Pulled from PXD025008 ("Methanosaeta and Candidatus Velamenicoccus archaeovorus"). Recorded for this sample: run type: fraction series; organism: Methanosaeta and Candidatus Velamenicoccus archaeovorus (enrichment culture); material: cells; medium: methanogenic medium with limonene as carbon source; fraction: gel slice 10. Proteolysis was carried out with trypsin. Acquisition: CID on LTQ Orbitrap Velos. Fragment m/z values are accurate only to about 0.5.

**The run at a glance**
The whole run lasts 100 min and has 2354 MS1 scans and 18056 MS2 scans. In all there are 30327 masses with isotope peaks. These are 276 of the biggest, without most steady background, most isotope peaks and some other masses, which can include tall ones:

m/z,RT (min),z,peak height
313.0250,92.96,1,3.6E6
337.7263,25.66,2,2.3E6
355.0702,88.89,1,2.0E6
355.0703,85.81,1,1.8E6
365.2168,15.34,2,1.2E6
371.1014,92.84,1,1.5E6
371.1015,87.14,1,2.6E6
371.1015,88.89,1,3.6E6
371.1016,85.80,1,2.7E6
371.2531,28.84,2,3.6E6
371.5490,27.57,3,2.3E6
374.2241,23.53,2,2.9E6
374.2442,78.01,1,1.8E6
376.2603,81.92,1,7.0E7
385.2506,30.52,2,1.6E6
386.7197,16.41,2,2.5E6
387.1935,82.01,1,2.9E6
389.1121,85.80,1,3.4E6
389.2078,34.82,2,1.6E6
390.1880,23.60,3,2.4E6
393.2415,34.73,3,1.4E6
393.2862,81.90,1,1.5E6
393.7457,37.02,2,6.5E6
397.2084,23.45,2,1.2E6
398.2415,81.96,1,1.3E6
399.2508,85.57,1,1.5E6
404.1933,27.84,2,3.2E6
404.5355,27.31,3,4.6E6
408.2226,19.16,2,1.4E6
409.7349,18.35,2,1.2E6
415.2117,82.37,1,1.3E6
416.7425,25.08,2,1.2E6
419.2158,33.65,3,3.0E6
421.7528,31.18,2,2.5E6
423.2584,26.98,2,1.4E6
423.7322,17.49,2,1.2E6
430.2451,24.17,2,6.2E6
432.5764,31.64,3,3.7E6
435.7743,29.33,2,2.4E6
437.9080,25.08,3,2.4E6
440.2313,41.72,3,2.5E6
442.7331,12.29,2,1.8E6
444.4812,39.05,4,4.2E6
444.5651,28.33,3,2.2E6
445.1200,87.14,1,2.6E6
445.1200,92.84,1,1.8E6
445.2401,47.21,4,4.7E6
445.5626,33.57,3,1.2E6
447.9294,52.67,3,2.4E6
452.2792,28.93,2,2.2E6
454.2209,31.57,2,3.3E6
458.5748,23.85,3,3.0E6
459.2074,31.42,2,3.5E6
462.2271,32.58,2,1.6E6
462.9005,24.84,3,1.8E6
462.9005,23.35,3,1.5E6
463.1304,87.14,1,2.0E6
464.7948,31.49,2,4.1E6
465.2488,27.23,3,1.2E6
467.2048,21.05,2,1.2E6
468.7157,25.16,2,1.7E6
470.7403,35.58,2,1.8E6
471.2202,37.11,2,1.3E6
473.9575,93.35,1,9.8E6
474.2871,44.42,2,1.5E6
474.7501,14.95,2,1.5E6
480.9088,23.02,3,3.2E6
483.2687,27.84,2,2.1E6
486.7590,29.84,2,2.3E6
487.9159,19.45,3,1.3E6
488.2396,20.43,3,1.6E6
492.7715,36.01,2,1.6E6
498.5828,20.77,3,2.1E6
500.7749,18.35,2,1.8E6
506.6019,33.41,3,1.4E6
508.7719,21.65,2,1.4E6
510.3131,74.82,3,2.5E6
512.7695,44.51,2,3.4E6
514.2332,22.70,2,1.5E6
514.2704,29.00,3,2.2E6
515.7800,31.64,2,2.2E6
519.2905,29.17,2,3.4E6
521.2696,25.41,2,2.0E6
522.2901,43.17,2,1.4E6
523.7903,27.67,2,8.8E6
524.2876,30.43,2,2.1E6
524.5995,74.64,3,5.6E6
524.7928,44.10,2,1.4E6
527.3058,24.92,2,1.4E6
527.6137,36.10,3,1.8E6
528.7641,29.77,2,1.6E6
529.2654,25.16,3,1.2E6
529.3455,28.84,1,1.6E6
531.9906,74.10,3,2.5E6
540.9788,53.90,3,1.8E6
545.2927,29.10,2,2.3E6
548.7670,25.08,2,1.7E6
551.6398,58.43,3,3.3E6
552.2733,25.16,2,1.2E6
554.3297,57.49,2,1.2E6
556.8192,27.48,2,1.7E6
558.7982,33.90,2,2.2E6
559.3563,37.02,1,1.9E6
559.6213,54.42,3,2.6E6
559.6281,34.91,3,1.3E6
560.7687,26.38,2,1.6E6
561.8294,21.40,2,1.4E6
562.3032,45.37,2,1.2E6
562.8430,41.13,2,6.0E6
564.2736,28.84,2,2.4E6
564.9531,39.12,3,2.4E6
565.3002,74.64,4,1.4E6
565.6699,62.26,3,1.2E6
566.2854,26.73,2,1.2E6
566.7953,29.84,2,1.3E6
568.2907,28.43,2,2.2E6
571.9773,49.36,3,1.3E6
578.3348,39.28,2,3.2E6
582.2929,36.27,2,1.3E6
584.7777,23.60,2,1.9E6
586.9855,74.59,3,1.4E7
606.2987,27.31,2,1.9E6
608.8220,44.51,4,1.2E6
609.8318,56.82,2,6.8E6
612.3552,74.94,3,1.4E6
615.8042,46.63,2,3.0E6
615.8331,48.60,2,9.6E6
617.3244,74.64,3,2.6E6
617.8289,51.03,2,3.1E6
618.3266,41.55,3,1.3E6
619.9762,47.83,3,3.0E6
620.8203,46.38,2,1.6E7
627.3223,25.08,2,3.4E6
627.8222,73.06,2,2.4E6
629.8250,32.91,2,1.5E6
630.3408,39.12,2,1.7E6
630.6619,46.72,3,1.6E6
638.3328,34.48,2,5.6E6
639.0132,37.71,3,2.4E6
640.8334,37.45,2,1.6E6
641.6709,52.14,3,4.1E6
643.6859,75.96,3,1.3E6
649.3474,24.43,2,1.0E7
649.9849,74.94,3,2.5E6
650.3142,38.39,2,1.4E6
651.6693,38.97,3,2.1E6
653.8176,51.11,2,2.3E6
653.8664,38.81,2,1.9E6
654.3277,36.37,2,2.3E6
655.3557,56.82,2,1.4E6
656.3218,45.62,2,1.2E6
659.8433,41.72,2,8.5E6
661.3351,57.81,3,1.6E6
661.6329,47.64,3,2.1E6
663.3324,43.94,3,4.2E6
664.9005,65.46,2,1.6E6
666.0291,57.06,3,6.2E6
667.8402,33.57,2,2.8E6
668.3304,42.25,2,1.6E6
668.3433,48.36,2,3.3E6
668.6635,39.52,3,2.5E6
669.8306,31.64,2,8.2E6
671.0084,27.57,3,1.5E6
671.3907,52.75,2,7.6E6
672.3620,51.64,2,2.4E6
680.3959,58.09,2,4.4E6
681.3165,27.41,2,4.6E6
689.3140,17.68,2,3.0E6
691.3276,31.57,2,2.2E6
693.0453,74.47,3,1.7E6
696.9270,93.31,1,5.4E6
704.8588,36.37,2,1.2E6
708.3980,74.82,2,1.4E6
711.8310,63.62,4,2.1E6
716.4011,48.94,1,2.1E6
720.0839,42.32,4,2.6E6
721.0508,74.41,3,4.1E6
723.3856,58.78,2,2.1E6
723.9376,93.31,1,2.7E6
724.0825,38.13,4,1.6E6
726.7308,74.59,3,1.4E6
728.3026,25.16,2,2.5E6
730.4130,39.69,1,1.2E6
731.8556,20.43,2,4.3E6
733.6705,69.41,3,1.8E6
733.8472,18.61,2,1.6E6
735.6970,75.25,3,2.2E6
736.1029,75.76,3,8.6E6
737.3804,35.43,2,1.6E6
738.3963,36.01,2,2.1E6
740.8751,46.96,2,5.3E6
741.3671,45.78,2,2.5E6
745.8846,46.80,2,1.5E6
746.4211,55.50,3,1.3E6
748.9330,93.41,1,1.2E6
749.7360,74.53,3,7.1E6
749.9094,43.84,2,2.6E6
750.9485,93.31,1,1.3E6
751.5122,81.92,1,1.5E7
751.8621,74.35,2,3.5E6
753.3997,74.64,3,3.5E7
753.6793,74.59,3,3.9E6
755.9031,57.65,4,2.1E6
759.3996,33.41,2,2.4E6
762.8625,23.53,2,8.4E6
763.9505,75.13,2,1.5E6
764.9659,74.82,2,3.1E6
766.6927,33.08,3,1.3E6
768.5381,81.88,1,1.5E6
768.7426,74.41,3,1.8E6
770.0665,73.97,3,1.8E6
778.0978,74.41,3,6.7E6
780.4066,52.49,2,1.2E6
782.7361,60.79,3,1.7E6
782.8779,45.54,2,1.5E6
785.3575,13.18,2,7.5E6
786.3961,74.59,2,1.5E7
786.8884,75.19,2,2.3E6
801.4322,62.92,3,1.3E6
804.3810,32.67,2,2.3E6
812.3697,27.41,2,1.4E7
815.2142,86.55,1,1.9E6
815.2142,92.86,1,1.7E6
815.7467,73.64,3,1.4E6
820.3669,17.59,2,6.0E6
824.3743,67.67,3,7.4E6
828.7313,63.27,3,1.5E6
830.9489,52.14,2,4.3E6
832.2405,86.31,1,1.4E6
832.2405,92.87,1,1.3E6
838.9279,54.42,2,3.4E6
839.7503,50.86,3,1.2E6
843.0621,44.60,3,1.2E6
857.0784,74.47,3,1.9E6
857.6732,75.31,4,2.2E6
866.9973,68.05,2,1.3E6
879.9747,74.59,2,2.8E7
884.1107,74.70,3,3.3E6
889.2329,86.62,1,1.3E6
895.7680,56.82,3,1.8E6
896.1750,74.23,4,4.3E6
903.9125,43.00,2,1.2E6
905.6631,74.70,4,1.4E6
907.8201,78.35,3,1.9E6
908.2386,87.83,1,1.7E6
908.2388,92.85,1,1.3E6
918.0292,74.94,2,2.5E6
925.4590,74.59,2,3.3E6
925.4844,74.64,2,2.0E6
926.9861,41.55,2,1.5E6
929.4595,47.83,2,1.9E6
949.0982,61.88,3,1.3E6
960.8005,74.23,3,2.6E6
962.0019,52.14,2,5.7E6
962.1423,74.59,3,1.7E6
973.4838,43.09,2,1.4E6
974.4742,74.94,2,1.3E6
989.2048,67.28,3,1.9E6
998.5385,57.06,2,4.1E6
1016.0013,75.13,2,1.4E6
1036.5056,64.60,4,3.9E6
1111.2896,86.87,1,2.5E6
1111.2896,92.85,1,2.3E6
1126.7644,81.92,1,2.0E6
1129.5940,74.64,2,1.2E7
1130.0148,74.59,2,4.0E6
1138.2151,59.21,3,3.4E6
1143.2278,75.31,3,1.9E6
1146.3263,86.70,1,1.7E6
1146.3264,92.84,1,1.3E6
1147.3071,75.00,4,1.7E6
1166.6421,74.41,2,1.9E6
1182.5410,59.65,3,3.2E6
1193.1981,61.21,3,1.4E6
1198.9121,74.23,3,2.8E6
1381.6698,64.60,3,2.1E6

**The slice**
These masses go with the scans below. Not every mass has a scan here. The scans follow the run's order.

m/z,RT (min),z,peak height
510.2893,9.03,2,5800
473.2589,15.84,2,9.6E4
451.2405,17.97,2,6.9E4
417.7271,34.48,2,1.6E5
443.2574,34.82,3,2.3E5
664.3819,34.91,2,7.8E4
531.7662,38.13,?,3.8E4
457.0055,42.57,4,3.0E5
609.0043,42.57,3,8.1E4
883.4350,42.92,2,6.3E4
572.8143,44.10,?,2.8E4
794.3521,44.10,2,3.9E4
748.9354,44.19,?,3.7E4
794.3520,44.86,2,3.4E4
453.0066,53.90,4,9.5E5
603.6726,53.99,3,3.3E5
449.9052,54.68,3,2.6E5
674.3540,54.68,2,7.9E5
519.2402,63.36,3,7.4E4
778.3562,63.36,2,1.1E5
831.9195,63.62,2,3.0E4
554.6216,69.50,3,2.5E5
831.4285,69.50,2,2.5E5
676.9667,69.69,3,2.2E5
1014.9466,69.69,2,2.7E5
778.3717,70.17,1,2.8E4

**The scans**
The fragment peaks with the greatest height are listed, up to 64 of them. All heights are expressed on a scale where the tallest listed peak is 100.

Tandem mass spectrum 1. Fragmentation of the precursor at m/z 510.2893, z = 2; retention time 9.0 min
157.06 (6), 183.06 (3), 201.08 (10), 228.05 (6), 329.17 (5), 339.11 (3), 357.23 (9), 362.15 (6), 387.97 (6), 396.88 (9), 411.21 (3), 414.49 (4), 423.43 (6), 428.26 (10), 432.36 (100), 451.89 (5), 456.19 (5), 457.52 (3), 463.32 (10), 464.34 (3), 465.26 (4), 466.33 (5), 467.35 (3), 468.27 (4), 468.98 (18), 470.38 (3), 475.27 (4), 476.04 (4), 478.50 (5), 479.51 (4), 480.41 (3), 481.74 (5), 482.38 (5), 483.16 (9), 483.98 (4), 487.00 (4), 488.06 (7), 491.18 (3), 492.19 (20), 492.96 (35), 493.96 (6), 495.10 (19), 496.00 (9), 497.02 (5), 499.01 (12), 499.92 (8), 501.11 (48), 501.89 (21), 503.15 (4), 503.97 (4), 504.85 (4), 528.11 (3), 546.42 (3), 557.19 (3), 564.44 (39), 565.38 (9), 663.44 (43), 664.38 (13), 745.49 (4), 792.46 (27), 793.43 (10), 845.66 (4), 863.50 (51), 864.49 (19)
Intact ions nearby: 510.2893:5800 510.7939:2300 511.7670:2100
Peak assignments:
* 463.32 = y4
* 564.44 = y5 +T
* 663.44 = y6 +V
* 792.46 = y7 +E
* 396.88 = y7²⁺
* 863.50 = y8 +A
* 432.36 = y8²⁺
* 157.06 = b2 +GV
* 357.23 = b4 +AE
* 456.19 = b5 +V
* 745.49 = b8 +TTS
* 546.42 = y5-H2O
* 339.11 = b4-H2O
* 329.17 = a4
* 428.26 = a5 or b9-H2O²⁺
* 501.11 = prec-H2O²⁺
* 464.34 = y4 M+1
* 565.38 = y5 M+1
* 664.38 = y6 M+1
* 793.43 = y7 M+1
* 864.49 = y8 M+1
Putative peptide: GVAEVTTSKK (99%)

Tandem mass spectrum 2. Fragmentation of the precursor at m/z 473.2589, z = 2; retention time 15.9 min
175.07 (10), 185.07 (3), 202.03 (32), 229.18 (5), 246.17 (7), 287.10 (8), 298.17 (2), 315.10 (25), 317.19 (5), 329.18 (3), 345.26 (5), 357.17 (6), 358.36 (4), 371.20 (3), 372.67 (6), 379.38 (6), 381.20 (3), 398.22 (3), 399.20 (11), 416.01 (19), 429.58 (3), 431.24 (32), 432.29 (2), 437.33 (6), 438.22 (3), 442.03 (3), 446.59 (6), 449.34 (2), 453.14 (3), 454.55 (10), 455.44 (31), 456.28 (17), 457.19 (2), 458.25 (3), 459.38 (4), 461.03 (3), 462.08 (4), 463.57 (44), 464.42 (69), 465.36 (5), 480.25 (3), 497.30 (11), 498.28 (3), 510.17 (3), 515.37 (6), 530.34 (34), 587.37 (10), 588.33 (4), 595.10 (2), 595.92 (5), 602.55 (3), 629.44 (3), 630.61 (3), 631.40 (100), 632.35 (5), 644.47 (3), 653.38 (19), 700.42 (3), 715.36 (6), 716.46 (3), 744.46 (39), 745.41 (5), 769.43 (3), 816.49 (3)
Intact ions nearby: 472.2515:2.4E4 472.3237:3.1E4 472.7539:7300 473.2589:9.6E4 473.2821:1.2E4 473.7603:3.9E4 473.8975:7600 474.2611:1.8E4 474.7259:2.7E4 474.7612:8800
Peak assignments:
* 175.07 = y1 +R
* 246.17 = y2 +A
* 317.19 = y3 +A
* 431.24 = y4 +N
* 530.34 = y5 +V
* 631.40 = y6 +T
* 744.46 = y7 +I
* 202.03 = b2 +SN
* 315.10 = b3 +I
* 515.37 = b5 +TV
* 629.44 = b6 +N
* 700.42 = b7 +A
* 229.18 = y2-NH3
* 185.07 = b2-NH3
* 298.17 = b3-NH3
* 398.22 = b4-H2O
* 399.20 = b4-NH3
* 497.30 = b5-H2O
* 287.10 = a3
* 464.42 = prec-H2O²⁺
* 432.29 = y4 M+1
* 632.35 = y6 M+1
* 745.41 = y7 M+1
Putative peptide: SNITVNAAR (99%)

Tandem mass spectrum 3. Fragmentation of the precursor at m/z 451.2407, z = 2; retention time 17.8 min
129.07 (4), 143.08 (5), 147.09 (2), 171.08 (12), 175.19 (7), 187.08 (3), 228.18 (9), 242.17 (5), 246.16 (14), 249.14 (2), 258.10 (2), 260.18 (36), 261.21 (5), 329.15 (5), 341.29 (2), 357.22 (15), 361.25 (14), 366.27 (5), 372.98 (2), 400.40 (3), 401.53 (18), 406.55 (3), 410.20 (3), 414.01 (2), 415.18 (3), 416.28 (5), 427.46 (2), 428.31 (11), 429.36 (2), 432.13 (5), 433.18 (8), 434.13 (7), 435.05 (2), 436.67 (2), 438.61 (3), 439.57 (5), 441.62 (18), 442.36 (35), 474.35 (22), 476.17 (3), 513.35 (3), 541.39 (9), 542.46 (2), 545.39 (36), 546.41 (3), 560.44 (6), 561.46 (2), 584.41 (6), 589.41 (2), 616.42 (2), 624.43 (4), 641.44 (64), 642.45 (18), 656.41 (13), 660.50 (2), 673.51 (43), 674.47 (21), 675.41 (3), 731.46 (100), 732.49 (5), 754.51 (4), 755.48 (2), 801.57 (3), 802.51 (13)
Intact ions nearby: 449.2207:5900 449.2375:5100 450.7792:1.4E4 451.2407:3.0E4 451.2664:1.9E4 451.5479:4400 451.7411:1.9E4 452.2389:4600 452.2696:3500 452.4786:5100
Peak assignments:
* 175.19 = y1 +R
* 246.16 = y2 +A
* 361.25 = y3 +D
* 474.35 = y4 +L
* 545.39 = y5 +A
* 674.47 = y6 +E
* 731.46 = y7 +G
* 366.27 = y7²⁺
* 802.51 = y8 +A
* 171.08 = b2 +VA
* 228.18 = b3 +G
* 357.22 = b4 +E
* 428.31 = b5 +A
* 541.39 = b6 +L
* 656.41 = b7 +D
* 410.20 = b5-H2O
* 513.35 = a6
* 442.36 = prec-H2O²⁺
* 429.36 = b5 M+1
* 542.46 = b6 M+1
* 546.41 = y5 M+1
* 675.41 = y6 M+1
* 732.49 = y7 M+1
Putative peptide: VAGEALDAR (99%)

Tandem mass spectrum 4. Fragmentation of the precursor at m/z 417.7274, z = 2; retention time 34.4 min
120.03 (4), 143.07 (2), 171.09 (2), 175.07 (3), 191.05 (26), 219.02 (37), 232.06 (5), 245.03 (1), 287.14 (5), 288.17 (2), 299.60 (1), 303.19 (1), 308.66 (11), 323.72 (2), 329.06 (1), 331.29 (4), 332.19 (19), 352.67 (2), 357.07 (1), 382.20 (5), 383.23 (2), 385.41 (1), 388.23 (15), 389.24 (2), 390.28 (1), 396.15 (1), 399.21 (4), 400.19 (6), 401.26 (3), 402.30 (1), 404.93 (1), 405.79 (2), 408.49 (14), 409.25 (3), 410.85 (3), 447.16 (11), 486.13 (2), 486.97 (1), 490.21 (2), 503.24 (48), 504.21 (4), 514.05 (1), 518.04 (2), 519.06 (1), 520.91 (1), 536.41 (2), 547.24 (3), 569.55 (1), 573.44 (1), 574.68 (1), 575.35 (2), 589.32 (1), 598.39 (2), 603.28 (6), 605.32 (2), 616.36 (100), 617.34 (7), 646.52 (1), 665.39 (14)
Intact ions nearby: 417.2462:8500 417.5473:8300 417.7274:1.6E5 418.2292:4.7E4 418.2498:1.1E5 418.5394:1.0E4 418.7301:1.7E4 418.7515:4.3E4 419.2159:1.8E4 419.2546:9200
Peak assignments:
* 175.07 = y1 +R
* 232.06 = y2 +G
* 331.29 = y3 +V
* 388.23 = y4 +G
* 503.24 = y5 +D
* 616.36 = y6 +I
* 308.66 = y6²⁺
* 382.20 = y7²⁺ +F
* 219.02 = b2 +AF
* 332.19 = b3 +I
* 447.16 = b4 +D
* 504.21 = b5 +G
* 603.28 = b6 +V
* 191.05 = a2
* 408.49 = prec-H2O²⁺
* 120.03 = immonium F
* 389.24 = y4 M+1
* 617.34 = y6 M+1
Putative peptide: AFIDGVGR (99%)

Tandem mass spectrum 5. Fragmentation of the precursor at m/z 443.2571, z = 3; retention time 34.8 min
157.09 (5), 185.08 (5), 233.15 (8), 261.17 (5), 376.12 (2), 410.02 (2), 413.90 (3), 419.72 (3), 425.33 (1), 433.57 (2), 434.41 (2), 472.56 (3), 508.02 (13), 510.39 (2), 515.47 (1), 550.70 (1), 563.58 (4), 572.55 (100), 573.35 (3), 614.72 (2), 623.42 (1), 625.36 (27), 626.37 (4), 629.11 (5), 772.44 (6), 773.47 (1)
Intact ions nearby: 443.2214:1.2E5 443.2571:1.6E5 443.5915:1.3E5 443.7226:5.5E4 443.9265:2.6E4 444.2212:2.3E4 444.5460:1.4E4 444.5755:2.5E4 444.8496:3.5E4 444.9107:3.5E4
Peak assignments:
* 261.17 = y2 +NK
* 472.56 = y8²⁺
* 508.02 = y9²⁺ +A
* 572.55 = y10²⁺ +E
* 629.11 = y11²⁺ +L
* 419.72 = y11³⁺
* 185.08 = b2 +AL
* 157.09 = a2
Putative peptide: ALEALQVVDKNK (99%)

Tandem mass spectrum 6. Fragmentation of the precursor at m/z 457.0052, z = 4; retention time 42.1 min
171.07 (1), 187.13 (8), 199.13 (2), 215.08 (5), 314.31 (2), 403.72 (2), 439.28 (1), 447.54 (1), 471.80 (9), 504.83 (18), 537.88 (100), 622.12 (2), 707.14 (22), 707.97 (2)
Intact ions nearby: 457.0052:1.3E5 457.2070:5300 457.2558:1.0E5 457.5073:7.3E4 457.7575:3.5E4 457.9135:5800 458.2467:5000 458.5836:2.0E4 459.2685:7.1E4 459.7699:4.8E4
Peak assignments:
* 622.12 = y10²⁺
* 707.14 = y12²⁺ +GL
* 471.80 = y12³⁺
* 504.83 = y13³⁺ +V
* 537.88 = y14³⁺ +V
* 215.08 = b2 +TI
* 314.31 = b3 +V
* 187.13 = a2
Putative peptide: TIVVGLDM[+15.9949]AHEVLQKR (90%)

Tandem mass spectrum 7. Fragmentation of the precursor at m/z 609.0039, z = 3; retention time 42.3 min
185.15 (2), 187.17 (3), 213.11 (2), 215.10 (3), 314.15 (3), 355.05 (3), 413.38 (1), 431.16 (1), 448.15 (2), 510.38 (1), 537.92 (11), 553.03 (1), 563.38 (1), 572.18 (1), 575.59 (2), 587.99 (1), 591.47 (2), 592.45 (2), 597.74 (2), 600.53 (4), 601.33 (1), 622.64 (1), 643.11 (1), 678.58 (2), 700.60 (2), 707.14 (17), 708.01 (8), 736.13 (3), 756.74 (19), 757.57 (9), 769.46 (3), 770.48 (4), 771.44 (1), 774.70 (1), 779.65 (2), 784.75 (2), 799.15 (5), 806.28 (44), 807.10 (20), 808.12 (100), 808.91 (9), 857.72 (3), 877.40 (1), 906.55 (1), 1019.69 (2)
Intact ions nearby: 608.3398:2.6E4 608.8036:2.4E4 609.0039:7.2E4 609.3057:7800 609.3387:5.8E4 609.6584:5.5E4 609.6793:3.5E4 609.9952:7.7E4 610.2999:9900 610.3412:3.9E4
Same neutral mass as scan 6, in a different charge state and at about the same time. Shared peaks include that scan's b2, b3, y12²⁺ and y14³⁺.
Peak assignments:
* 707.14 = y12²⁺
* 756.74 = y13²⁺ +V
* 806.28 = y14²⁺ +V
* 537.92 = y14³⁺
* 215.10 = b2 +TI
* 314.15 = b3 +V
* 187.17 = a2
Putative peptide: TIVVGLDM[+15.9949]AHEVLQKR (90%)

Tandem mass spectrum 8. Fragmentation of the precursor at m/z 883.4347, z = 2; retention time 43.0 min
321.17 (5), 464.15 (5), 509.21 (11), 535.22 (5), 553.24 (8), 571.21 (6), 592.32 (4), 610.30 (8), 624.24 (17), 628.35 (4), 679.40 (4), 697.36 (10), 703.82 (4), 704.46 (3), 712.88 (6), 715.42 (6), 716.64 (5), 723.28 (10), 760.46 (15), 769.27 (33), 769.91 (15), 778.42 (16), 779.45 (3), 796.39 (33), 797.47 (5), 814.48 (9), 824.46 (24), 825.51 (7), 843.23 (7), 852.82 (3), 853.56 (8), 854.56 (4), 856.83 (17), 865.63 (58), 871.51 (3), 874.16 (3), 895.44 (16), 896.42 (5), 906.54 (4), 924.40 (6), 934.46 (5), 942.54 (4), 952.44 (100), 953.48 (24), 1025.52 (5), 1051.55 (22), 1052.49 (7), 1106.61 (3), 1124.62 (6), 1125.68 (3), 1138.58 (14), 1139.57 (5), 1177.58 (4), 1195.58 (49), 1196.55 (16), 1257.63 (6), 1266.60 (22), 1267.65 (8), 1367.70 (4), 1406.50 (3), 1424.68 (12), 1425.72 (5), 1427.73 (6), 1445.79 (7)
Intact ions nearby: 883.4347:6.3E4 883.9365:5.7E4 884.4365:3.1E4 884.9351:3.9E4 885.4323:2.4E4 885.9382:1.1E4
Peak assignments:
* 321.17 = y3 +SSK
* 509.21 = y5 +GM
* 624.24 = y6 +D
* 723.28 = y7 +V
* 824.46 = y8 +T
* 895.44 = y9 +A
* 952.44 = y10 +G
* 1051.55 = y11 +V
* 1138.58 = y12 +S
* 1195.58 = y13 +G
* 1266.60 = y14 +A
* 1367.70 = y15 +T
* 1424.68 = y16 +G
* 712.88 = y16²⁺
* 769.27 = y17²⁺ +I
* 571.21 = b6
* 628.35 = b7 +G
* 715.42 = b8 +S
* 814.48 = b9 +V
* 871.51 = b10 +G
* 942.54 = b11 +A
* 1257.63 = b14 +TVD
* 1445.79 = b16 +GM
* 934.46 = y10-H2O
* 1177.58 = y13-H2O
* 760.46 = y17-H2O²⁺
* 553.24 = b6-H2O
* 610.30 = b7-H2O
* 697.36 = b8-H2O
* 796.39 = b9-H2O
* 853.56 = b10-H2O
* 924.40 = b11-H2O
* 1025.52 = b12-H2O
* 1124.62 = b13-H2O
* 1427.73 = b16-H2O
* 797.47 = b9-H2O M+1
* 825.51 = y8 M+1
* 854.56 = b10-H2O M+1
* 896.42 = y9 M+1
* 953.48 = y10 M+1
* 1052.49 = y11 M+1
* 1125.68 = b13-H2O M+1
* 1139.57 = y12 M+1
* 1196.55 = y13 M+1
* 1267.65 = y14 M+1
* 1425.72 = y16 M+1
Putative peptide: EVIGTAGSVGATVDGMSSK (99%)

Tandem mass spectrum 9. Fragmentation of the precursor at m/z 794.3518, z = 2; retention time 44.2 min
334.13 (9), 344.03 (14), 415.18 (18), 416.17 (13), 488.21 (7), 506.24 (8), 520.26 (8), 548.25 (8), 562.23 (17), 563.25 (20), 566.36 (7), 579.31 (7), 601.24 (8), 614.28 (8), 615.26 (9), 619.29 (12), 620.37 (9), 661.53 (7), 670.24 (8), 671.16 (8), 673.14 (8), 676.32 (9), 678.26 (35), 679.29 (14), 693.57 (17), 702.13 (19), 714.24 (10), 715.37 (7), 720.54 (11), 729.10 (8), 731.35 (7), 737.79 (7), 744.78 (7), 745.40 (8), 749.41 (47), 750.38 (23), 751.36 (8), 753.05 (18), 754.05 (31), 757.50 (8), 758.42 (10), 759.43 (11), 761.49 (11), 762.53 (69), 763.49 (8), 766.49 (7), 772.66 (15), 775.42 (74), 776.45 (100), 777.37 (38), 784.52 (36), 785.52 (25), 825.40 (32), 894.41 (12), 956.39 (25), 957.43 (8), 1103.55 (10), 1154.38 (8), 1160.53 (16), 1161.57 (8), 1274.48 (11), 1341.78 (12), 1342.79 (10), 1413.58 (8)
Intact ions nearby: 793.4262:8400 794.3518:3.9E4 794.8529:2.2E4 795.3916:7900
Peak assignments:
* 416.17 = y3 +LQR
* 563.25 = y4 +M[+15.9949]
* 678.26 = y5 +D
* 825.40 = y6 +F
* 956.39 = y7 +M
* 1103.55 = y8 +M[+15.9949]
* 1160.53 = y9 +G
* 1274.48 = y10 +N
* 737.79 = y12²⁺ +AE
* 1413.58 = b12
* 614.28 = b6-H2O
* 615.26 = b6-NH3
* 1154.38 = b10-H2O
* 679.29 = y5 M+1
* 957.43 = y7 M+1
* 1161.57 = y9 M+1
Putative peptide: LAENGM[+15.9949]MFDM[+15.9949]LQR (99%)

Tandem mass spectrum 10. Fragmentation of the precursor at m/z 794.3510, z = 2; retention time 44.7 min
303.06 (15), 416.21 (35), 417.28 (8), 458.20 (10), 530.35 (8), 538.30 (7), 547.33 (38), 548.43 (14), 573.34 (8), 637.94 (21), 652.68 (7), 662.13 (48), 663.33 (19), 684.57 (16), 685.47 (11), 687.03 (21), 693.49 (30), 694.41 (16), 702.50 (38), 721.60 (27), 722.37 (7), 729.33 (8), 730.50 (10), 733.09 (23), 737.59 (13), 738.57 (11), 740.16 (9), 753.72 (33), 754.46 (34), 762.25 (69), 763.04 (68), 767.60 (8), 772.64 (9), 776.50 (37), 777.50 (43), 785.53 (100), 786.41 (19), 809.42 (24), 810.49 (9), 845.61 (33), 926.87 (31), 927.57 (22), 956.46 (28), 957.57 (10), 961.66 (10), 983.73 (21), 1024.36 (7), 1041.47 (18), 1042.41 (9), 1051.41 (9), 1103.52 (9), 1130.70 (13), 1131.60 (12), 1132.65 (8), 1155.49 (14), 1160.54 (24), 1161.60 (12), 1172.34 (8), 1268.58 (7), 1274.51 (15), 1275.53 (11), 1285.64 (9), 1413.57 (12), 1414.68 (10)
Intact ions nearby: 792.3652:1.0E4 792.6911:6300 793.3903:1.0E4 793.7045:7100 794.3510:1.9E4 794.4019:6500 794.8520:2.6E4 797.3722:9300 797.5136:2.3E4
Same precursor as scan 9. A modification may sit on another residue here, which would move the fragments between the two sites. Shared peaks include that scan's b12, y3, y7, y8, y9 and y10.
Peak assignments:
* 303.06 = y2 +QR
* 416.21 = y3 +L
* 547.33 = y4 +M
* 809.42 = y6 +FD
* 956.46 = y7 +M[+15.9949]
* 1103.52 = y8 +M[+15.9949]
* 1160.54 = y9 +G
* 1274.51 = y10 +N
* 637.94 = y10²⁺
* 702.50 = y11²⁺ +E
* 1041.47 = b9
* 1172.34 = b10 +M
* 1285.64 = b11 +L
* 1413.57 = b12 +Q
* 530.35 = y4-NH3
* 693.49 = y11-H2O²⁺
* 1024.36 = b9-NH3
* 1155.49 = b10-NH3
* 1268.58 = b11-NH3
* 785.53 = prec-H2O²⁺
* 417.28 = y3 M+1
* 548.43 = y4 M+1
* 810.49 = y6 M+1
* 957.57 = y7 M+1
* 1042.41 = b9 M+1
* 1161.60 = y9 M+1
* 1275.53 = y10 M+1
* 1414.68 = b12 M+1
Putative peptide: LAENGM[+15.9949]M[+15.9949]FDMLQR (99%)

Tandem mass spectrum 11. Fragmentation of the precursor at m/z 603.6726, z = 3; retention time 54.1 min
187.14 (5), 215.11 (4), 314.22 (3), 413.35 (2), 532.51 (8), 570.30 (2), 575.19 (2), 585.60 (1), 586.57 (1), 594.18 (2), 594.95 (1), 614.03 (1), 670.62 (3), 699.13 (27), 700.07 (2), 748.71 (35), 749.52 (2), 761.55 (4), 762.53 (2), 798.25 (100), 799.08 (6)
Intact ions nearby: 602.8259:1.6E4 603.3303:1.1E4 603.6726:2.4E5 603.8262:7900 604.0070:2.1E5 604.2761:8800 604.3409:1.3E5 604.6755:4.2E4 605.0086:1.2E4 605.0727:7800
Against scan 7, this peptide measures about 15.99 Da lighter. Recurring here: that scan's b2 and b3. Shifted by that mass, divided by the ion's charge: scan 7's y12²⁺ to 699.13, y13²⁺ to 748.71, y14²⁺ to 798.25, y14³⁺ to 532.51.
Peak assignments:
* 670.62 = y11²⁺
* 699.13 = y12²⁺ +G
* 748.71 = y13²⁺ +V
* 798.25 = y14²⁺ +V
* 532.51 = y14³⁺
* 215.11 = b2 +TI
* 314.22 = b3 +V
* 187.14 = a2
Putative peptide: TIVVGLDMAHEVLQKR (90%)

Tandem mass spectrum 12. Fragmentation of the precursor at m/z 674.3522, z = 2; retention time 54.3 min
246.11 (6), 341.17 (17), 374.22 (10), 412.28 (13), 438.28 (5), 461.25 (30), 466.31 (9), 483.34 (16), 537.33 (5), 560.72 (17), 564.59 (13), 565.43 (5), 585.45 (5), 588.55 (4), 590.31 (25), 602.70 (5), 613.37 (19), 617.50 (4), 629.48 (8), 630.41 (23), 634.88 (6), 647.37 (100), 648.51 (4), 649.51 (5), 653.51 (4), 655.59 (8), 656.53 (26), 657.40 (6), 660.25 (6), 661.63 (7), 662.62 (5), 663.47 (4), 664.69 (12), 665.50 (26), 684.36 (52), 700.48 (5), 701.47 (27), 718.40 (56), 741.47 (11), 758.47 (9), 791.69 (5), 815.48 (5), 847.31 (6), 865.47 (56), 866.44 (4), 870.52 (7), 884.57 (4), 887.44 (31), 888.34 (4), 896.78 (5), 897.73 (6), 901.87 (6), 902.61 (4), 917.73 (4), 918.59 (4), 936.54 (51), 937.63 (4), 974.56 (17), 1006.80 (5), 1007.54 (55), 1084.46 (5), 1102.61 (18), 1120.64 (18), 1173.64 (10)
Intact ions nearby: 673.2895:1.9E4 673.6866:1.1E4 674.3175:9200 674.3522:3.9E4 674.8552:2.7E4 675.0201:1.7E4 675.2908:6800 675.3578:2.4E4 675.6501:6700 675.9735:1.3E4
Peak assignments:
* 246.11 = y2 +AR
* 374.22 = y3 +Q
* 461.25 = y4 +S
* 590.31 = y5 +E
* 647.37 = y6 +G
* 718.40 = y7 +A
* 865.47 = y8 +F
* 936.54 = y9 +A
* 1007.54 = y10 +A
* 1120.64 = y11 +L
* 560.72 = y11²⁺
* 617.50 = y12²⁺ +L
* 341.17 = b3 +NLL
* 412.28 = b4 +A
* 483.34 = b5 +A
* 630.41 = b6 +F
* 701.47 = b7 +A
* 758.47 = b8 +G
* 887.44 = b9 +E
* 974.56 = b10 +S
* 1102.61 = b11 +Q
* 1173.64 = b12 +A
* 700.48 = y7-H2O
* 466.31 = b5-NH3
* 613.37 = b6-NH3
* 741.47 = b8-NH3
* 870.52 = b9-NH3
* 665.50 = prec-H2O²⁺
* 648.51 = y6 M+1
* 866.44 = y8 M+1
* 888.34 = b9 M+1
* 937.63 = y9 M+1
Putative peptide: NLLAAFAGESQAR (99%)

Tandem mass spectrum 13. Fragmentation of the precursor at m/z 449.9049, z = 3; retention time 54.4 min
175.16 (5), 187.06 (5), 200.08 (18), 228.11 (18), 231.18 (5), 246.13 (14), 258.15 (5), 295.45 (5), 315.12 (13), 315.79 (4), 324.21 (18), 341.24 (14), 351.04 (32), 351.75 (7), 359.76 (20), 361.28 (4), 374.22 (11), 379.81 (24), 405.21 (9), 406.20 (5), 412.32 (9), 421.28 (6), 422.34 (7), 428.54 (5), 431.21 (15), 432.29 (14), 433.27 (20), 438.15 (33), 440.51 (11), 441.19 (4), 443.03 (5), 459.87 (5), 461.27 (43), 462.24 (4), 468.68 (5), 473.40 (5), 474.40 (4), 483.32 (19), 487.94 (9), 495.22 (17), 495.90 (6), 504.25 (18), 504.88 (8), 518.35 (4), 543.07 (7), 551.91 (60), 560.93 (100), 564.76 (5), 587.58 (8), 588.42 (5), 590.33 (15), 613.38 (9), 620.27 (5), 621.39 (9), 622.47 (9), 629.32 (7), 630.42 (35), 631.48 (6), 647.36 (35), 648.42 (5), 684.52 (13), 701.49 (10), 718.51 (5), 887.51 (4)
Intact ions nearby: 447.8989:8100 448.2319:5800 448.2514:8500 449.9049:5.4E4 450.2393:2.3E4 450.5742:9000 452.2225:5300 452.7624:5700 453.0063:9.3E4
The same neutral mass as scan 12, at another charge and at about the same time. Recurring here: that scan's b9, y2, y3, y4, y5, y6, y7 and y11²⁺.
Peak assignments:
* 175.16 = y1 +R
* 246.13 = y2 +A
* 374.22 = y3 +Q
* 461.27 = y4 +S
* 231.18 = y4²⁺
* 590.33 = y5 +E
* 647.36 = y6 +G
* 718.51 = y7 +A
* 359.76 = y7²⁺
* 433.27 = y8²⁺ +F
* 468.68 = y9²⁺ +A
* 504.25 = y10²⁺ +A
* 560.93 = y11²⁺ +L
* 228.11 = b2 +NL
* 341.24 = b3 +L
* 412.32 = b4 +A
* 483.32 = b5 +A
* 630.42 = b6 +F
* 701.49 = b7 +A
* 351.04 = b7²⁺
* 379.81 = b8²⁺ +G
* 887.51 = b9 +E
* 487.94 = b10²⁺ +S
* 551.91 = b11²⁺ +Q
* 587.58 = b12²⁺ +A
* 629.32 = y6-H2O
* 495.22 = y10-H2O²⁺
* 613.38 = b6-NH3
* 200.08 = a2
* 324.21 = y6²⁺ or b3-NH3
* 462.24 = y4 M+1
* 631.48 = b6 M+1
* 648.42 = y6 M+1
Putative peptide: NLLAAFAGESQAR (99%)

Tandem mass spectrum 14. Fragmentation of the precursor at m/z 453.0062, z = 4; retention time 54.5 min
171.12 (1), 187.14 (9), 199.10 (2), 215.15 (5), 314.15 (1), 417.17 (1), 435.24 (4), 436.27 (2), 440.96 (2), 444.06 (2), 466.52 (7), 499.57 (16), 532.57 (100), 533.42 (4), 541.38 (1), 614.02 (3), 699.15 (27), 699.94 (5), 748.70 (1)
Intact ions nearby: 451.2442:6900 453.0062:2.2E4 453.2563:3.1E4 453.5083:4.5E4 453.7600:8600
Same neutral mass as scan 11, in a different charge state and at about the same time. The peaks in common include scan 11's b2, y12²⁺ and y14³⁺.
Peak assignments:
* 614.02 = y10²⁺
* 699.15 = y12²⁺ +GL
* 466.52 = y12³⁺
* 499.57 = y13³⁺ +V
* 532.57 = y14³⁺ +V
* 215.15 = b2 +TI
* 187.14 = a2
Putative peptide: TIVVGLDMAHEVLQKR (90%)

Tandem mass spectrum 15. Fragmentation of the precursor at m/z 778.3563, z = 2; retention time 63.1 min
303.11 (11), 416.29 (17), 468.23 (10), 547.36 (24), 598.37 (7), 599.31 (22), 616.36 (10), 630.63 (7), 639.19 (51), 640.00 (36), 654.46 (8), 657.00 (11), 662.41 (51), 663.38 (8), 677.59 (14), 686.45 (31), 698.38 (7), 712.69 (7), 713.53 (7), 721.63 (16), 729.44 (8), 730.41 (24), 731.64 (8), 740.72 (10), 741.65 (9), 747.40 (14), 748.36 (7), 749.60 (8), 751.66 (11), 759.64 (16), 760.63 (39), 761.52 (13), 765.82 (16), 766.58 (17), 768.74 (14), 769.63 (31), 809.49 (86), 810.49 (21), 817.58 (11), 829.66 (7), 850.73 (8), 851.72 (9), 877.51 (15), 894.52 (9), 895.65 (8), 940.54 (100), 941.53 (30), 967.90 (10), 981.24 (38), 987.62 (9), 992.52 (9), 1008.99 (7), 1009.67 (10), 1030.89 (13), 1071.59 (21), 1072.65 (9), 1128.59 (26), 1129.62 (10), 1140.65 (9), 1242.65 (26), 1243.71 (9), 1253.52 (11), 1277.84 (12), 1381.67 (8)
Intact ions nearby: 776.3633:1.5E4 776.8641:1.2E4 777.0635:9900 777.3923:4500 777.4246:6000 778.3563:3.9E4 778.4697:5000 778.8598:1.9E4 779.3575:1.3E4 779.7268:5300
Compared with scan 10, the neutral mass is about 31.99 Da lighter. Shared peaks include that scan's y2, y3, y4 and y6. Shifted by that mass: that scan's b10 to 1140.65, b11 to 1253.52, b12 to 1381.67, y8 to 1071.59, y9 to 1128.59.
Peak assignments:
* 303.11 = y2 +QR
* 416.29 = y3 +L
* 547.36 = y4 +M
* 662.41 = y5 +D
* 809.49 = y6 +F
* 940.54 = y7 +M
* 1071.59 = y8 +M
* 1128.59 = y9 +G
* 1242.65 = y10 +N
* 686.45 = y11²⁺ +E
* 616.36 = b6
* 747.40 = b7 +M
* 894.52 = b8 +F
* 1140.65 = b10 +DM
* 1253.52 = b11 +L
* 1381.67 = b12 +Q
* 468.23 = b5-NH3
* 598.37 = b6-H2O
* 599.31 = b6-NH3
* 729.44 = b7-H2O
* 730.41 = b7-NH3
* 877.51 = b8-NH3
* 992.52 = b9-NH3
* 769.63 = prec-H2O²⁺
* 663.38 = y5 M+1
* 748.36 = b7 M+1
* 810.49 = y6 M+1
* 941.53 = y7 M+1
* 1072.65 = y8 M+1
* 1129.62 = y9 M+1
* 1243.71 = y10 M+1
Putative peptide: LAENGMMFDMLQR (99%)

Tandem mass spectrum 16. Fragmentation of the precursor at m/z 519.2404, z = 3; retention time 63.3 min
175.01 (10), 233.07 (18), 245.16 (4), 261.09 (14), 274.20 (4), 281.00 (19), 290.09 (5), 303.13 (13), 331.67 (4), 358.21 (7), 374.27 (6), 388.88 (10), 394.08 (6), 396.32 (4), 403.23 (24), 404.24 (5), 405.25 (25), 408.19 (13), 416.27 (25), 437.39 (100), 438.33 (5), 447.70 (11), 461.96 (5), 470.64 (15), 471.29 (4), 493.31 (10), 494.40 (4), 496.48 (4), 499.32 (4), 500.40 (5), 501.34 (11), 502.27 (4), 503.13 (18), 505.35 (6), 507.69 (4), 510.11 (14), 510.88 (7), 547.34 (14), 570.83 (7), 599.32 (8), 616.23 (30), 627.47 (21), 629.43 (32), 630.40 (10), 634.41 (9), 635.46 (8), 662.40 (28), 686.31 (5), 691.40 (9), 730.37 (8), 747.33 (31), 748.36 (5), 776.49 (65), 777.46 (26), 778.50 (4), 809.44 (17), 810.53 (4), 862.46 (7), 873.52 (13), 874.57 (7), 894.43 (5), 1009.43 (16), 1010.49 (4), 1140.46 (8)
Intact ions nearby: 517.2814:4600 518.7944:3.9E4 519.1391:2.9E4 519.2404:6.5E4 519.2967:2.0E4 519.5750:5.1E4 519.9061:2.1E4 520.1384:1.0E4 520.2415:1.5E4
The same neutral mass as scan 15, at another charge and at about the same time. Shared peaks include scan 15's b8, b10, y2, y3, y4, y5, y6 and y11²⁺.
Peak assignments:
* 175.01 = y1 +R
* 303.13 = y2 +Q
* 416.27 = y3 +L
* 547.34 = y4 +M
* 274.20 = y4²⁺
* 662.40 = y5 +D
* 331.67 = y5²⁺
* 809.44 = y6 +F
* 405.25 = y6²⁺
* 470.64 = y7²⁺ +M
* 686.31 = y11²⁺
* 616.23 = b6
* 747.33 = b7 +M
* 374.27 = b7²⁺
* 894.43 = b8 +F
* 447.70 = b8²⁺
* 1009.43 = b9 +D
* 505.35 = b9²⁺
* 1140.46 = b10 +M
* 570.83 = b10²⁺
* 627.47 = b11²⁺ +L
* 691.40 = b12²⁺ +Q
* 396.32 = y6-H2O²⁺
* 748.36 = b7 M+1
* 810.53 = y6 M+1
* 1010.49 = b9 M+1
Putative peptide: LAENGMMFDMLQR (99%)

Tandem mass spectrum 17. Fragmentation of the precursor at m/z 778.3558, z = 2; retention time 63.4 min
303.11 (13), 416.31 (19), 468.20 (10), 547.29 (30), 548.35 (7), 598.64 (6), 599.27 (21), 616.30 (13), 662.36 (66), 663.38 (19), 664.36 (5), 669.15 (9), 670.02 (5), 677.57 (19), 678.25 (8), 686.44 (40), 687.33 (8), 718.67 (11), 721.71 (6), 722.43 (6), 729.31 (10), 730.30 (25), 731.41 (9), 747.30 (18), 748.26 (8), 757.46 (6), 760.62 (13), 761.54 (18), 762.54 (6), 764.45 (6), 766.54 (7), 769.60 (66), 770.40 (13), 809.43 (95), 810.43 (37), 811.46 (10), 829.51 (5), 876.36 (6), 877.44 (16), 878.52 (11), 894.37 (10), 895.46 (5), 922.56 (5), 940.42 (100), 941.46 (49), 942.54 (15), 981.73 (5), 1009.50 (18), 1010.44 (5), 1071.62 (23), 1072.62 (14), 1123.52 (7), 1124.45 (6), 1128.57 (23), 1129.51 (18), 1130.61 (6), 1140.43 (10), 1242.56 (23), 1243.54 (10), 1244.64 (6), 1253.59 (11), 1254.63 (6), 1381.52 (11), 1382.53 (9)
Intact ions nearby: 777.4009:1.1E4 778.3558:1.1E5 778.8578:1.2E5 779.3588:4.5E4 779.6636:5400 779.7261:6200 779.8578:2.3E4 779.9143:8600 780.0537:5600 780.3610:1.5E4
The same precursor as scan 15 and at about the same time. Recurring here: scan 15's y4, y5, y6, y7, y8, y9, y10 and y11²⁺.
Peak assignments:
* 303.11 = y2 +QR
* 416.31 = y3 +L
* 547.29 = y4 +M
* 662.36 = y5 +D
* 809.43 = y6 +F
* 940.42 = y7 +M
* 1071.62 = y8 +M
* 1128.57 = y9 +G
* 1242.56 = y10 +N
* 686.44 = y11²⁺ +E
* 616.30 = b6
* 747.30 = b7 +M
* 894.37 = b8 +F
* 1009.50 = b9 +D
* 1140.43 = b10 +M
* 1253.59 = b11 +L
* 1381.52 = b12 +Q
* 922.56 = y7-H2O
* 468.20 = b5-NH3
* 599.27 = b6-NH3
* 729.31 = b7-H2O
* 730.30 = b7-NH3
* 876.36 = b8-H2O
* 877.44 = b8-NH3
* 1123.52 = b10-NH3
* 769.60 = prec-H2O²⁺
* 548.35 = y4 M+1
* 663.38 = y5 M+1
* 731.41 = b7-NH3 M+1
* 748.26 = b7 M+1
* 810.43 = y6 M+1
* 878.52 = b8-NH3 M+1
* 895.46 = b8 M+1
* 941.46 = y7 M+1
* 1010.44 = b9 M+1
* 1072.62 = y8 M+1
* 1129.51 = y9 M+1
* 1243.54 = y10 M+1
* 1254.63 = b11 M+1
* 1382.53 = b12 M+1
Putative peptide: LAENGMMFDMLQR (99%)

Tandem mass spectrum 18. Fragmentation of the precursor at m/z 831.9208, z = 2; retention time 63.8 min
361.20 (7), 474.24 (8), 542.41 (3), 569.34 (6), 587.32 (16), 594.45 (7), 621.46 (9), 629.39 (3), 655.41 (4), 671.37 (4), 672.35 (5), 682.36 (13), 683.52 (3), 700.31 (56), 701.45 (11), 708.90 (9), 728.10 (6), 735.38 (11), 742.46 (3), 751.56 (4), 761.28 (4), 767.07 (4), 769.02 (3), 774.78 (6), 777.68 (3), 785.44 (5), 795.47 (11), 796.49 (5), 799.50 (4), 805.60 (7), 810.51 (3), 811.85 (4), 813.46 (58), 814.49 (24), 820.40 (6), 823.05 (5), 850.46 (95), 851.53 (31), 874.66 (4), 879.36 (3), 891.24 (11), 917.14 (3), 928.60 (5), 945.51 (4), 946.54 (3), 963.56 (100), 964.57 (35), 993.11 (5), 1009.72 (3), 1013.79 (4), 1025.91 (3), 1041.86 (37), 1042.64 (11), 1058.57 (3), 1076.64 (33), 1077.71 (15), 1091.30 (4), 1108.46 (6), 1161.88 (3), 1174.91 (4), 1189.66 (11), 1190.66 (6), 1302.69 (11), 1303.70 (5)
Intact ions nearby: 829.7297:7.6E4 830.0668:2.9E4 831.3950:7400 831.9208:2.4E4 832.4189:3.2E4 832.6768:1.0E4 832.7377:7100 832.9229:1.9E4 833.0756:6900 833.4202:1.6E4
Peak assignments:
* 361.20 = y3 +GER
* 621.46 = y5 +FL
* 735.38 = y6 +N
* 850.46 = y7 +N[+0.9840]
* 963.56 = y8 +I
* 1076.64 = y9 +I
* 587.32 = b6
* 700.31 = b7 +I
* 813.46 = b8 +I
* 928.60 = b9 +N[+0.9840]
* 1302.69 = b12 +NFL
* 945.51 = y8-H2O
* 1058.57 = y9-H2O
* 569.34 = b6-H2O
* 682.36 = b7-H2O
* 795.47 = b8-H2O
* 1189.66 = b11 or y10
* 823.05 = prec-H2O²⁺
* 683.52 = b7-H2O M+1
* 701.45 = b7 M+1
* 814.49 = b8 M+1
* 851.53 = y7 M+1
* 964.57 = y8 M+1
* 1077.71 = y9 M+1
* 1303.70 = b12 M+1
Putative peptide: AASDELIIN[+0.9840]NFLGER (95%)

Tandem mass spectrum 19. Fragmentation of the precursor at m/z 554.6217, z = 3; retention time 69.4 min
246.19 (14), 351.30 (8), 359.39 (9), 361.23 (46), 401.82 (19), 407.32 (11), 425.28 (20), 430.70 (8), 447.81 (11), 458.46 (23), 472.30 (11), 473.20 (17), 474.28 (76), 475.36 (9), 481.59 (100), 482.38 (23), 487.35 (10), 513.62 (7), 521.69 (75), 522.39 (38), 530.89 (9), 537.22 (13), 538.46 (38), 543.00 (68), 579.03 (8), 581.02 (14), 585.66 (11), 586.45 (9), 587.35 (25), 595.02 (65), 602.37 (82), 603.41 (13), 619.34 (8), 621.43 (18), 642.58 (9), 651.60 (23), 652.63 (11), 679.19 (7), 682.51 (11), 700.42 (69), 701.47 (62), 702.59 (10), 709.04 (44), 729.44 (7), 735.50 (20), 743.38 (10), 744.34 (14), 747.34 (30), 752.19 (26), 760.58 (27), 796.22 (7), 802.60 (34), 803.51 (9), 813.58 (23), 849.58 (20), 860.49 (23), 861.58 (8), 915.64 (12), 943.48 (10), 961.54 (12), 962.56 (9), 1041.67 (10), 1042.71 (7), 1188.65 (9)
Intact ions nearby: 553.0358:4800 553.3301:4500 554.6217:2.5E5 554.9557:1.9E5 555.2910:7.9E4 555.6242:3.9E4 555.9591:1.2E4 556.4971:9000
Against scan 18, the neutral mass is about 0.98 Da lighter. Recurring here: scan 18's b6, b7, b8, y3, y5 and y6.
Peak assignments:
* 361.23 = y3 +GER
* 621.43 = y5 +FL
* 735.50 = y6 +N
* 849.58 = y7 +N
* 425.28 = y7²⁺
* 481.59 = y8²⁺ +I
* 538.46 = y9²⁺ +I
* 760.58 = y13²⁺
* 796.22 = y14²⁺ +A
* 587.35 = b6
* 700.42 = b7 +I
* 813.58 = b8 +I
* 407.32 = b8²⁺
* 1041.67 = b10 +NN
* 521.69 = b10²⁺
* 1188.65 = b11 +F
* 651.60 = b12²⁺ +L
* 744.34 = b14²⁺ +GE
* 642.58 = b12-H2O²⁺
* 474.28 = b5 or y4
* 595.02 = y10²⁺ or b11²⁺
* 1042.71 = b10 M+1
Putative peptide: AASDELIINNFLGER (99%)

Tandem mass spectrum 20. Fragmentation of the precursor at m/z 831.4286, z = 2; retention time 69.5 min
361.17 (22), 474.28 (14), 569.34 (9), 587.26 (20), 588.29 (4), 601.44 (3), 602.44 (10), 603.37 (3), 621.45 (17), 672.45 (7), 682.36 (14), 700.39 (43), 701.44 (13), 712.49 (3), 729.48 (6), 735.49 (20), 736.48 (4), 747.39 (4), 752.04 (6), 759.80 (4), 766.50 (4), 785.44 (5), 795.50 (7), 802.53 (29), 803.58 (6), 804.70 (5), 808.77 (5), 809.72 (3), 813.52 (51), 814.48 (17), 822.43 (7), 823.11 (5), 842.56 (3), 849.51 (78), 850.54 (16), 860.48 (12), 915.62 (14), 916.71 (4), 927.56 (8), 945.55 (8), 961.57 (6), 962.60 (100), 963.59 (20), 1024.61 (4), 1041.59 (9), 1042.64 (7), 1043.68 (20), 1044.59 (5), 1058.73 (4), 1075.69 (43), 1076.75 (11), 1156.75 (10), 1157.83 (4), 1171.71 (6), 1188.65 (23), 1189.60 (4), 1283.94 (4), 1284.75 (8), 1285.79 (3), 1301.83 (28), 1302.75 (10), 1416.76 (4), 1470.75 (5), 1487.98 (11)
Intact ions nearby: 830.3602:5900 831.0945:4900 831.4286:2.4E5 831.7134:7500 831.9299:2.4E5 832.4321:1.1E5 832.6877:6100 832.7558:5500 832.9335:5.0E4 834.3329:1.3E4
Same neutral mass as scan 19, at another charge and at about the same time. The peaks in common include that scan's b7, b8, b10, b11, y3, y5, y6 and y7.
Peak assignments:
* 361.17 = y3 +GER
* 621.45 = y5 +FL
* 735.49 = y6 +N
* 849.51 = y7 +N
* 962.60 = y8 +I
* 1075.69 = y9 +I
* 587.26 = b6
* 700.39 = b7 +I
* 813.52 = b8 +I
* 927.56 = b9 +N
* 1041.59 = b10 +N
* 1188.65 = b11 +F
* 1301.83 = b12 +L
* 945.55 = y8-NH3
* 1058.73 = y9-NH3
* 569.34 = b6-H2O
* 682.36 = b7-H2O
* 795.50 = b8-H2O
* 1024.61 = b10-NH3
* 1284.75 = b12-NH3
* 1470.75 = b14-NH3
* 672.45 = a7
* 785.44 = a8
* 474.28 = b5 or y4
* 822.43 = prec-H2O²⁺
* 588.29 = b6 M+1
* 701.44 = b7 M+1
* 736.48 = y6 M+1
* 814.48 = b8 M+1
* 850.54 = y7 M+1
* 963.59 = y8 M+1
* 1042.64 = b10 M+1
* 1076.75 = y9 M+1
* 1189.60 = b11 M+1
* 1285.79 = b12-NH3 M+1
* 1302.75 = b12 M+1
Putative peptide: AASDELIINNFLGER (99%)

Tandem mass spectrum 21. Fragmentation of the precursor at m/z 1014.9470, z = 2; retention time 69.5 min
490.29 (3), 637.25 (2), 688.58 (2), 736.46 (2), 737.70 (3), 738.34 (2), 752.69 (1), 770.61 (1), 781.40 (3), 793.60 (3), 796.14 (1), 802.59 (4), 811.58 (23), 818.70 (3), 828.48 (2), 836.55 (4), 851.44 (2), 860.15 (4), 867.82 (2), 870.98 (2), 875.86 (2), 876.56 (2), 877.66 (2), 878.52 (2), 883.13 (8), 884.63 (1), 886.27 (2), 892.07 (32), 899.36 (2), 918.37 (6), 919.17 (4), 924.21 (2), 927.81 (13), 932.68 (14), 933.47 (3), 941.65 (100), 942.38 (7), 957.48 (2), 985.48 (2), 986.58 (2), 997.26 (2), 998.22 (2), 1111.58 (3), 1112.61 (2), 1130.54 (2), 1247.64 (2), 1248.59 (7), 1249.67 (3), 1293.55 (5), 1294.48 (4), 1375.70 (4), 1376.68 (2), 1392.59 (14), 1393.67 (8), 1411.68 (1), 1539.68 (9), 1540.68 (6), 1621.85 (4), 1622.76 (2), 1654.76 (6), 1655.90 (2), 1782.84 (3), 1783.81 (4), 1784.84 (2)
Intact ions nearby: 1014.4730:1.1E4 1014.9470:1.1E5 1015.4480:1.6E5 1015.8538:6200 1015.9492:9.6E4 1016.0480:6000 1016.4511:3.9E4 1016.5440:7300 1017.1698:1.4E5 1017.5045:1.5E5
Peak assignments:
* 490.29 = y4
* 637.25 = y5 +F
* 1111.58 = y9
* 1248.59 = y10 +H
* 1621.85 = y13 +PLY
* 811.58 = y13²⁺
* 781.40 = b6
* 918.37 = b7 +H
* 1130.54 = b9 +PD
* 1293.55 = b10 +Y
* 1392.59 = b11 +V
* 1539.68 = b12 +F
* 1654.76 = b13 +D
* 1782.84 = b14 +Q
* 892.07 = b14²⁺
* 941.65 = b15²⁺ +V
* 932.68 = b15-H2O²⁺
* 919.17 = b7 M+1
* 1249.67 = y10 M+1
* 1294.48 = b10 M+1
* 1540.68 = b12 M+1
* 1622.76 = y13 M+1
* 1655.90 = b13 M+1
Putative peptide: DYEPLYHPDYVFDQVE (99%)

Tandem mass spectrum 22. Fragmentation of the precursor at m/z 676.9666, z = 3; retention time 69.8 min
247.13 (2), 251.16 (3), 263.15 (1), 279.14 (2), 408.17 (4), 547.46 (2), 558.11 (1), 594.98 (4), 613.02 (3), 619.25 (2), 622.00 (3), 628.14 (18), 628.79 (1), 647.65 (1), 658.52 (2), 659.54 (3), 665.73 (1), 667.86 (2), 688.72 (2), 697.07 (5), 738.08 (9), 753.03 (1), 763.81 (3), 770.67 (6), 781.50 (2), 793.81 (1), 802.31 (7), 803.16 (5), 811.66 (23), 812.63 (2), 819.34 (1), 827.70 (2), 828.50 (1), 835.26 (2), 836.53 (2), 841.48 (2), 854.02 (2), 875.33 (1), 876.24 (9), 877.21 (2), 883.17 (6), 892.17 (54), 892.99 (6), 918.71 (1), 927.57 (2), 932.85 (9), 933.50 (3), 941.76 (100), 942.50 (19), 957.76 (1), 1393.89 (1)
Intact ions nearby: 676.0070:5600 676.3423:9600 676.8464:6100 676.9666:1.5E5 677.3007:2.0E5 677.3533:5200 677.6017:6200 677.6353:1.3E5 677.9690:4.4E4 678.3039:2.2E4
The same neutral mass as scan 21, at another charge and at about the same time. Recurring here: that scan's b14²⁺, b15²⁺ and y13²⁺.
Peak assignments:
* 811.66 = y13²⁺
* 876.24 = y14²⁺ +E
* 408.17 = b3 +DYE
* 697.07 = b11²⁺
* 770.67 = b12²⁺ +F
* 827.70 = b13²⁺ +D
* 892.17 = b14²⁺ +Q
* 941.76 = b15²⁺ +V
* 619.25 = y5-H2O
* 802.31 = y13-H2O²⁺
* 251.16 = a2
* 932.85 = b15-H2O²⁺ or b15-NH3²⁺
Putative peptide: DYEPLYHPDYVFDQVE (99%)

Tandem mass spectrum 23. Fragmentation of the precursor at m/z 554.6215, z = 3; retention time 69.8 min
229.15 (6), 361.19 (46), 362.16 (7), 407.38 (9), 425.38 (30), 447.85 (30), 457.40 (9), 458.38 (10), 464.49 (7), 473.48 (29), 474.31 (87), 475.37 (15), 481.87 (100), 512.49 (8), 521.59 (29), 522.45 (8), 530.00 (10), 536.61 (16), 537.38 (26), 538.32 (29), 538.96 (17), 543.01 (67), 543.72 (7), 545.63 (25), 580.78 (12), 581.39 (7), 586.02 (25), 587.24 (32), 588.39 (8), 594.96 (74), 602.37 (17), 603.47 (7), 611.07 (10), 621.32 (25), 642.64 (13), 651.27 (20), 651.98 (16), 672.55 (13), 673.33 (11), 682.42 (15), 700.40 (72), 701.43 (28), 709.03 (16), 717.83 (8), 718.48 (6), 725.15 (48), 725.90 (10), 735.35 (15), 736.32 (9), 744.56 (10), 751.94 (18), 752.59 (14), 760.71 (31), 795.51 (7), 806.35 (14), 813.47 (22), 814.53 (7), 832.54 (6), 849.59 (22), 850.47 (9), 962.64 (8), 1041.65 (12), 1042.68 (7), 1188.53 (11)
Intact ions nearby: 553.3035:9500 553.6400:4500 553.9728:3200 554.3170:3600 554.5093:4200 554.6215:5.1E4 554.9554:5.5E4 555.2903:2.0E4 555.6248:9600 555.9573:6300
The same neutral mass as scan 20, at another charge and at about the same time. The peaks in common include scan 20's b8, b10, b11, y3, y5, y6, y7 and y8.
Peak assignments:
* 361.19 = y3 +GER
* 474.31 = y4 +L
* 621.32 = y5 +F
* 735.35 = y6 +N
* 849.59 = y7 +N
* 425.38 = y7²⁺
* 962.64 = y8 +I
* 481.87 = y8²⁺
* 538.32 = y9²⁺ +I
* 760.71 = y13²⁺
* 587.24 = b6
* 700.40 = b7 +I
* 813.47 = b8 +I
* 407.38 = b8²⁺
* 464.49 = b9²⁺ +N
* 1041.65 = b10 +N
* 521.59 = b10²⁺
* 1188.53 = b11 +F
* 744.56 = b14²⁺ +LGE
* 718.48 = y6-NH3
* 682.42 = b7-H2O
* 795.51 = b8-H2O
* 512.49 = b10-H2O²⁺
* 586.02 = b11-H2O²⁺ or y10-H2O²⁺
* 594.96 = b11²⁺ or y10²⁺
* 362.16 = y3 M+1
* 475.37 = y4 M+1
* 588.39 = b6 M+1
* 701.43 = b7 M+1
* 814.53 = b8 M+1
* 850.47 = y7 M+1
* 1042.68 = b10 M+1
Putative peptide: AASDELIINNFLGER (99%)

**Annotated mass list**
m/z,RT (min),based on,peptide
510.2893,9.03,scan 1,GVAEVTTSKK
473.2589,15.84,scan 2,SNITVNAAR
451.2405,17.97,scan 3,VAGEALDAR
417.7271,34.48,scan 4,AFIDGVGR
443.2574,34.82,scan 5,ALEALQVVDKNK
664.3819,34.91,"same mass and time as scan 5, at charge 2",ALEALQVVDKNK
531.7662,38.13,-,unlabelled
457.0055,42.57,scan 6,TIVVGLDM[+15.9949]AHEVLQKR
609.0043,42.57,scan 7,TIVVGLDM[+15.9949]AHEVLQKR
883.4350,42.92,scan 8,EVIGTAGSVGATVDGMSSK
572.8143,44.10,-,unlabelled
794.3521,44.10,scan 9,LAENGM[+15.9949]MFDM[+15.9949]LQR
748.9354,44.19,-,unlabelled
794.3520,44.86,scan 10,LAENGM[+15.9949]M[+15.9949]FDMLQR
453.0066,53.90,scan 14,TIVVGLDMAHEVLQKR
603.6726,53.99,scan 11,TIVVGLDMAHEVLQKR
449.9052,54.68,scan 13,NLLAAFAGESQAR
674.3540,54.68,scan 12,NLLAAFAGESQAR
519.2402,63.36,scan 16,LAENGMMFDMLQR
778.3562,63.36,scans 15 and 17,LAENGMMFDMLQR
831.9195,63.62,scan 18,AASDELIIN[+0.9840]NFLGER
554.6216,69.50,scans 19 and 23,AASDELIINNFLGER
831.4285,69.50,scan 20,AASDELIINNFLGER
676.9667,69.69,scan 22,DYEPLYHPDYVFDQVE
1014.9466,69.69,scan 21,DYEPLYHPDYVFDQVE
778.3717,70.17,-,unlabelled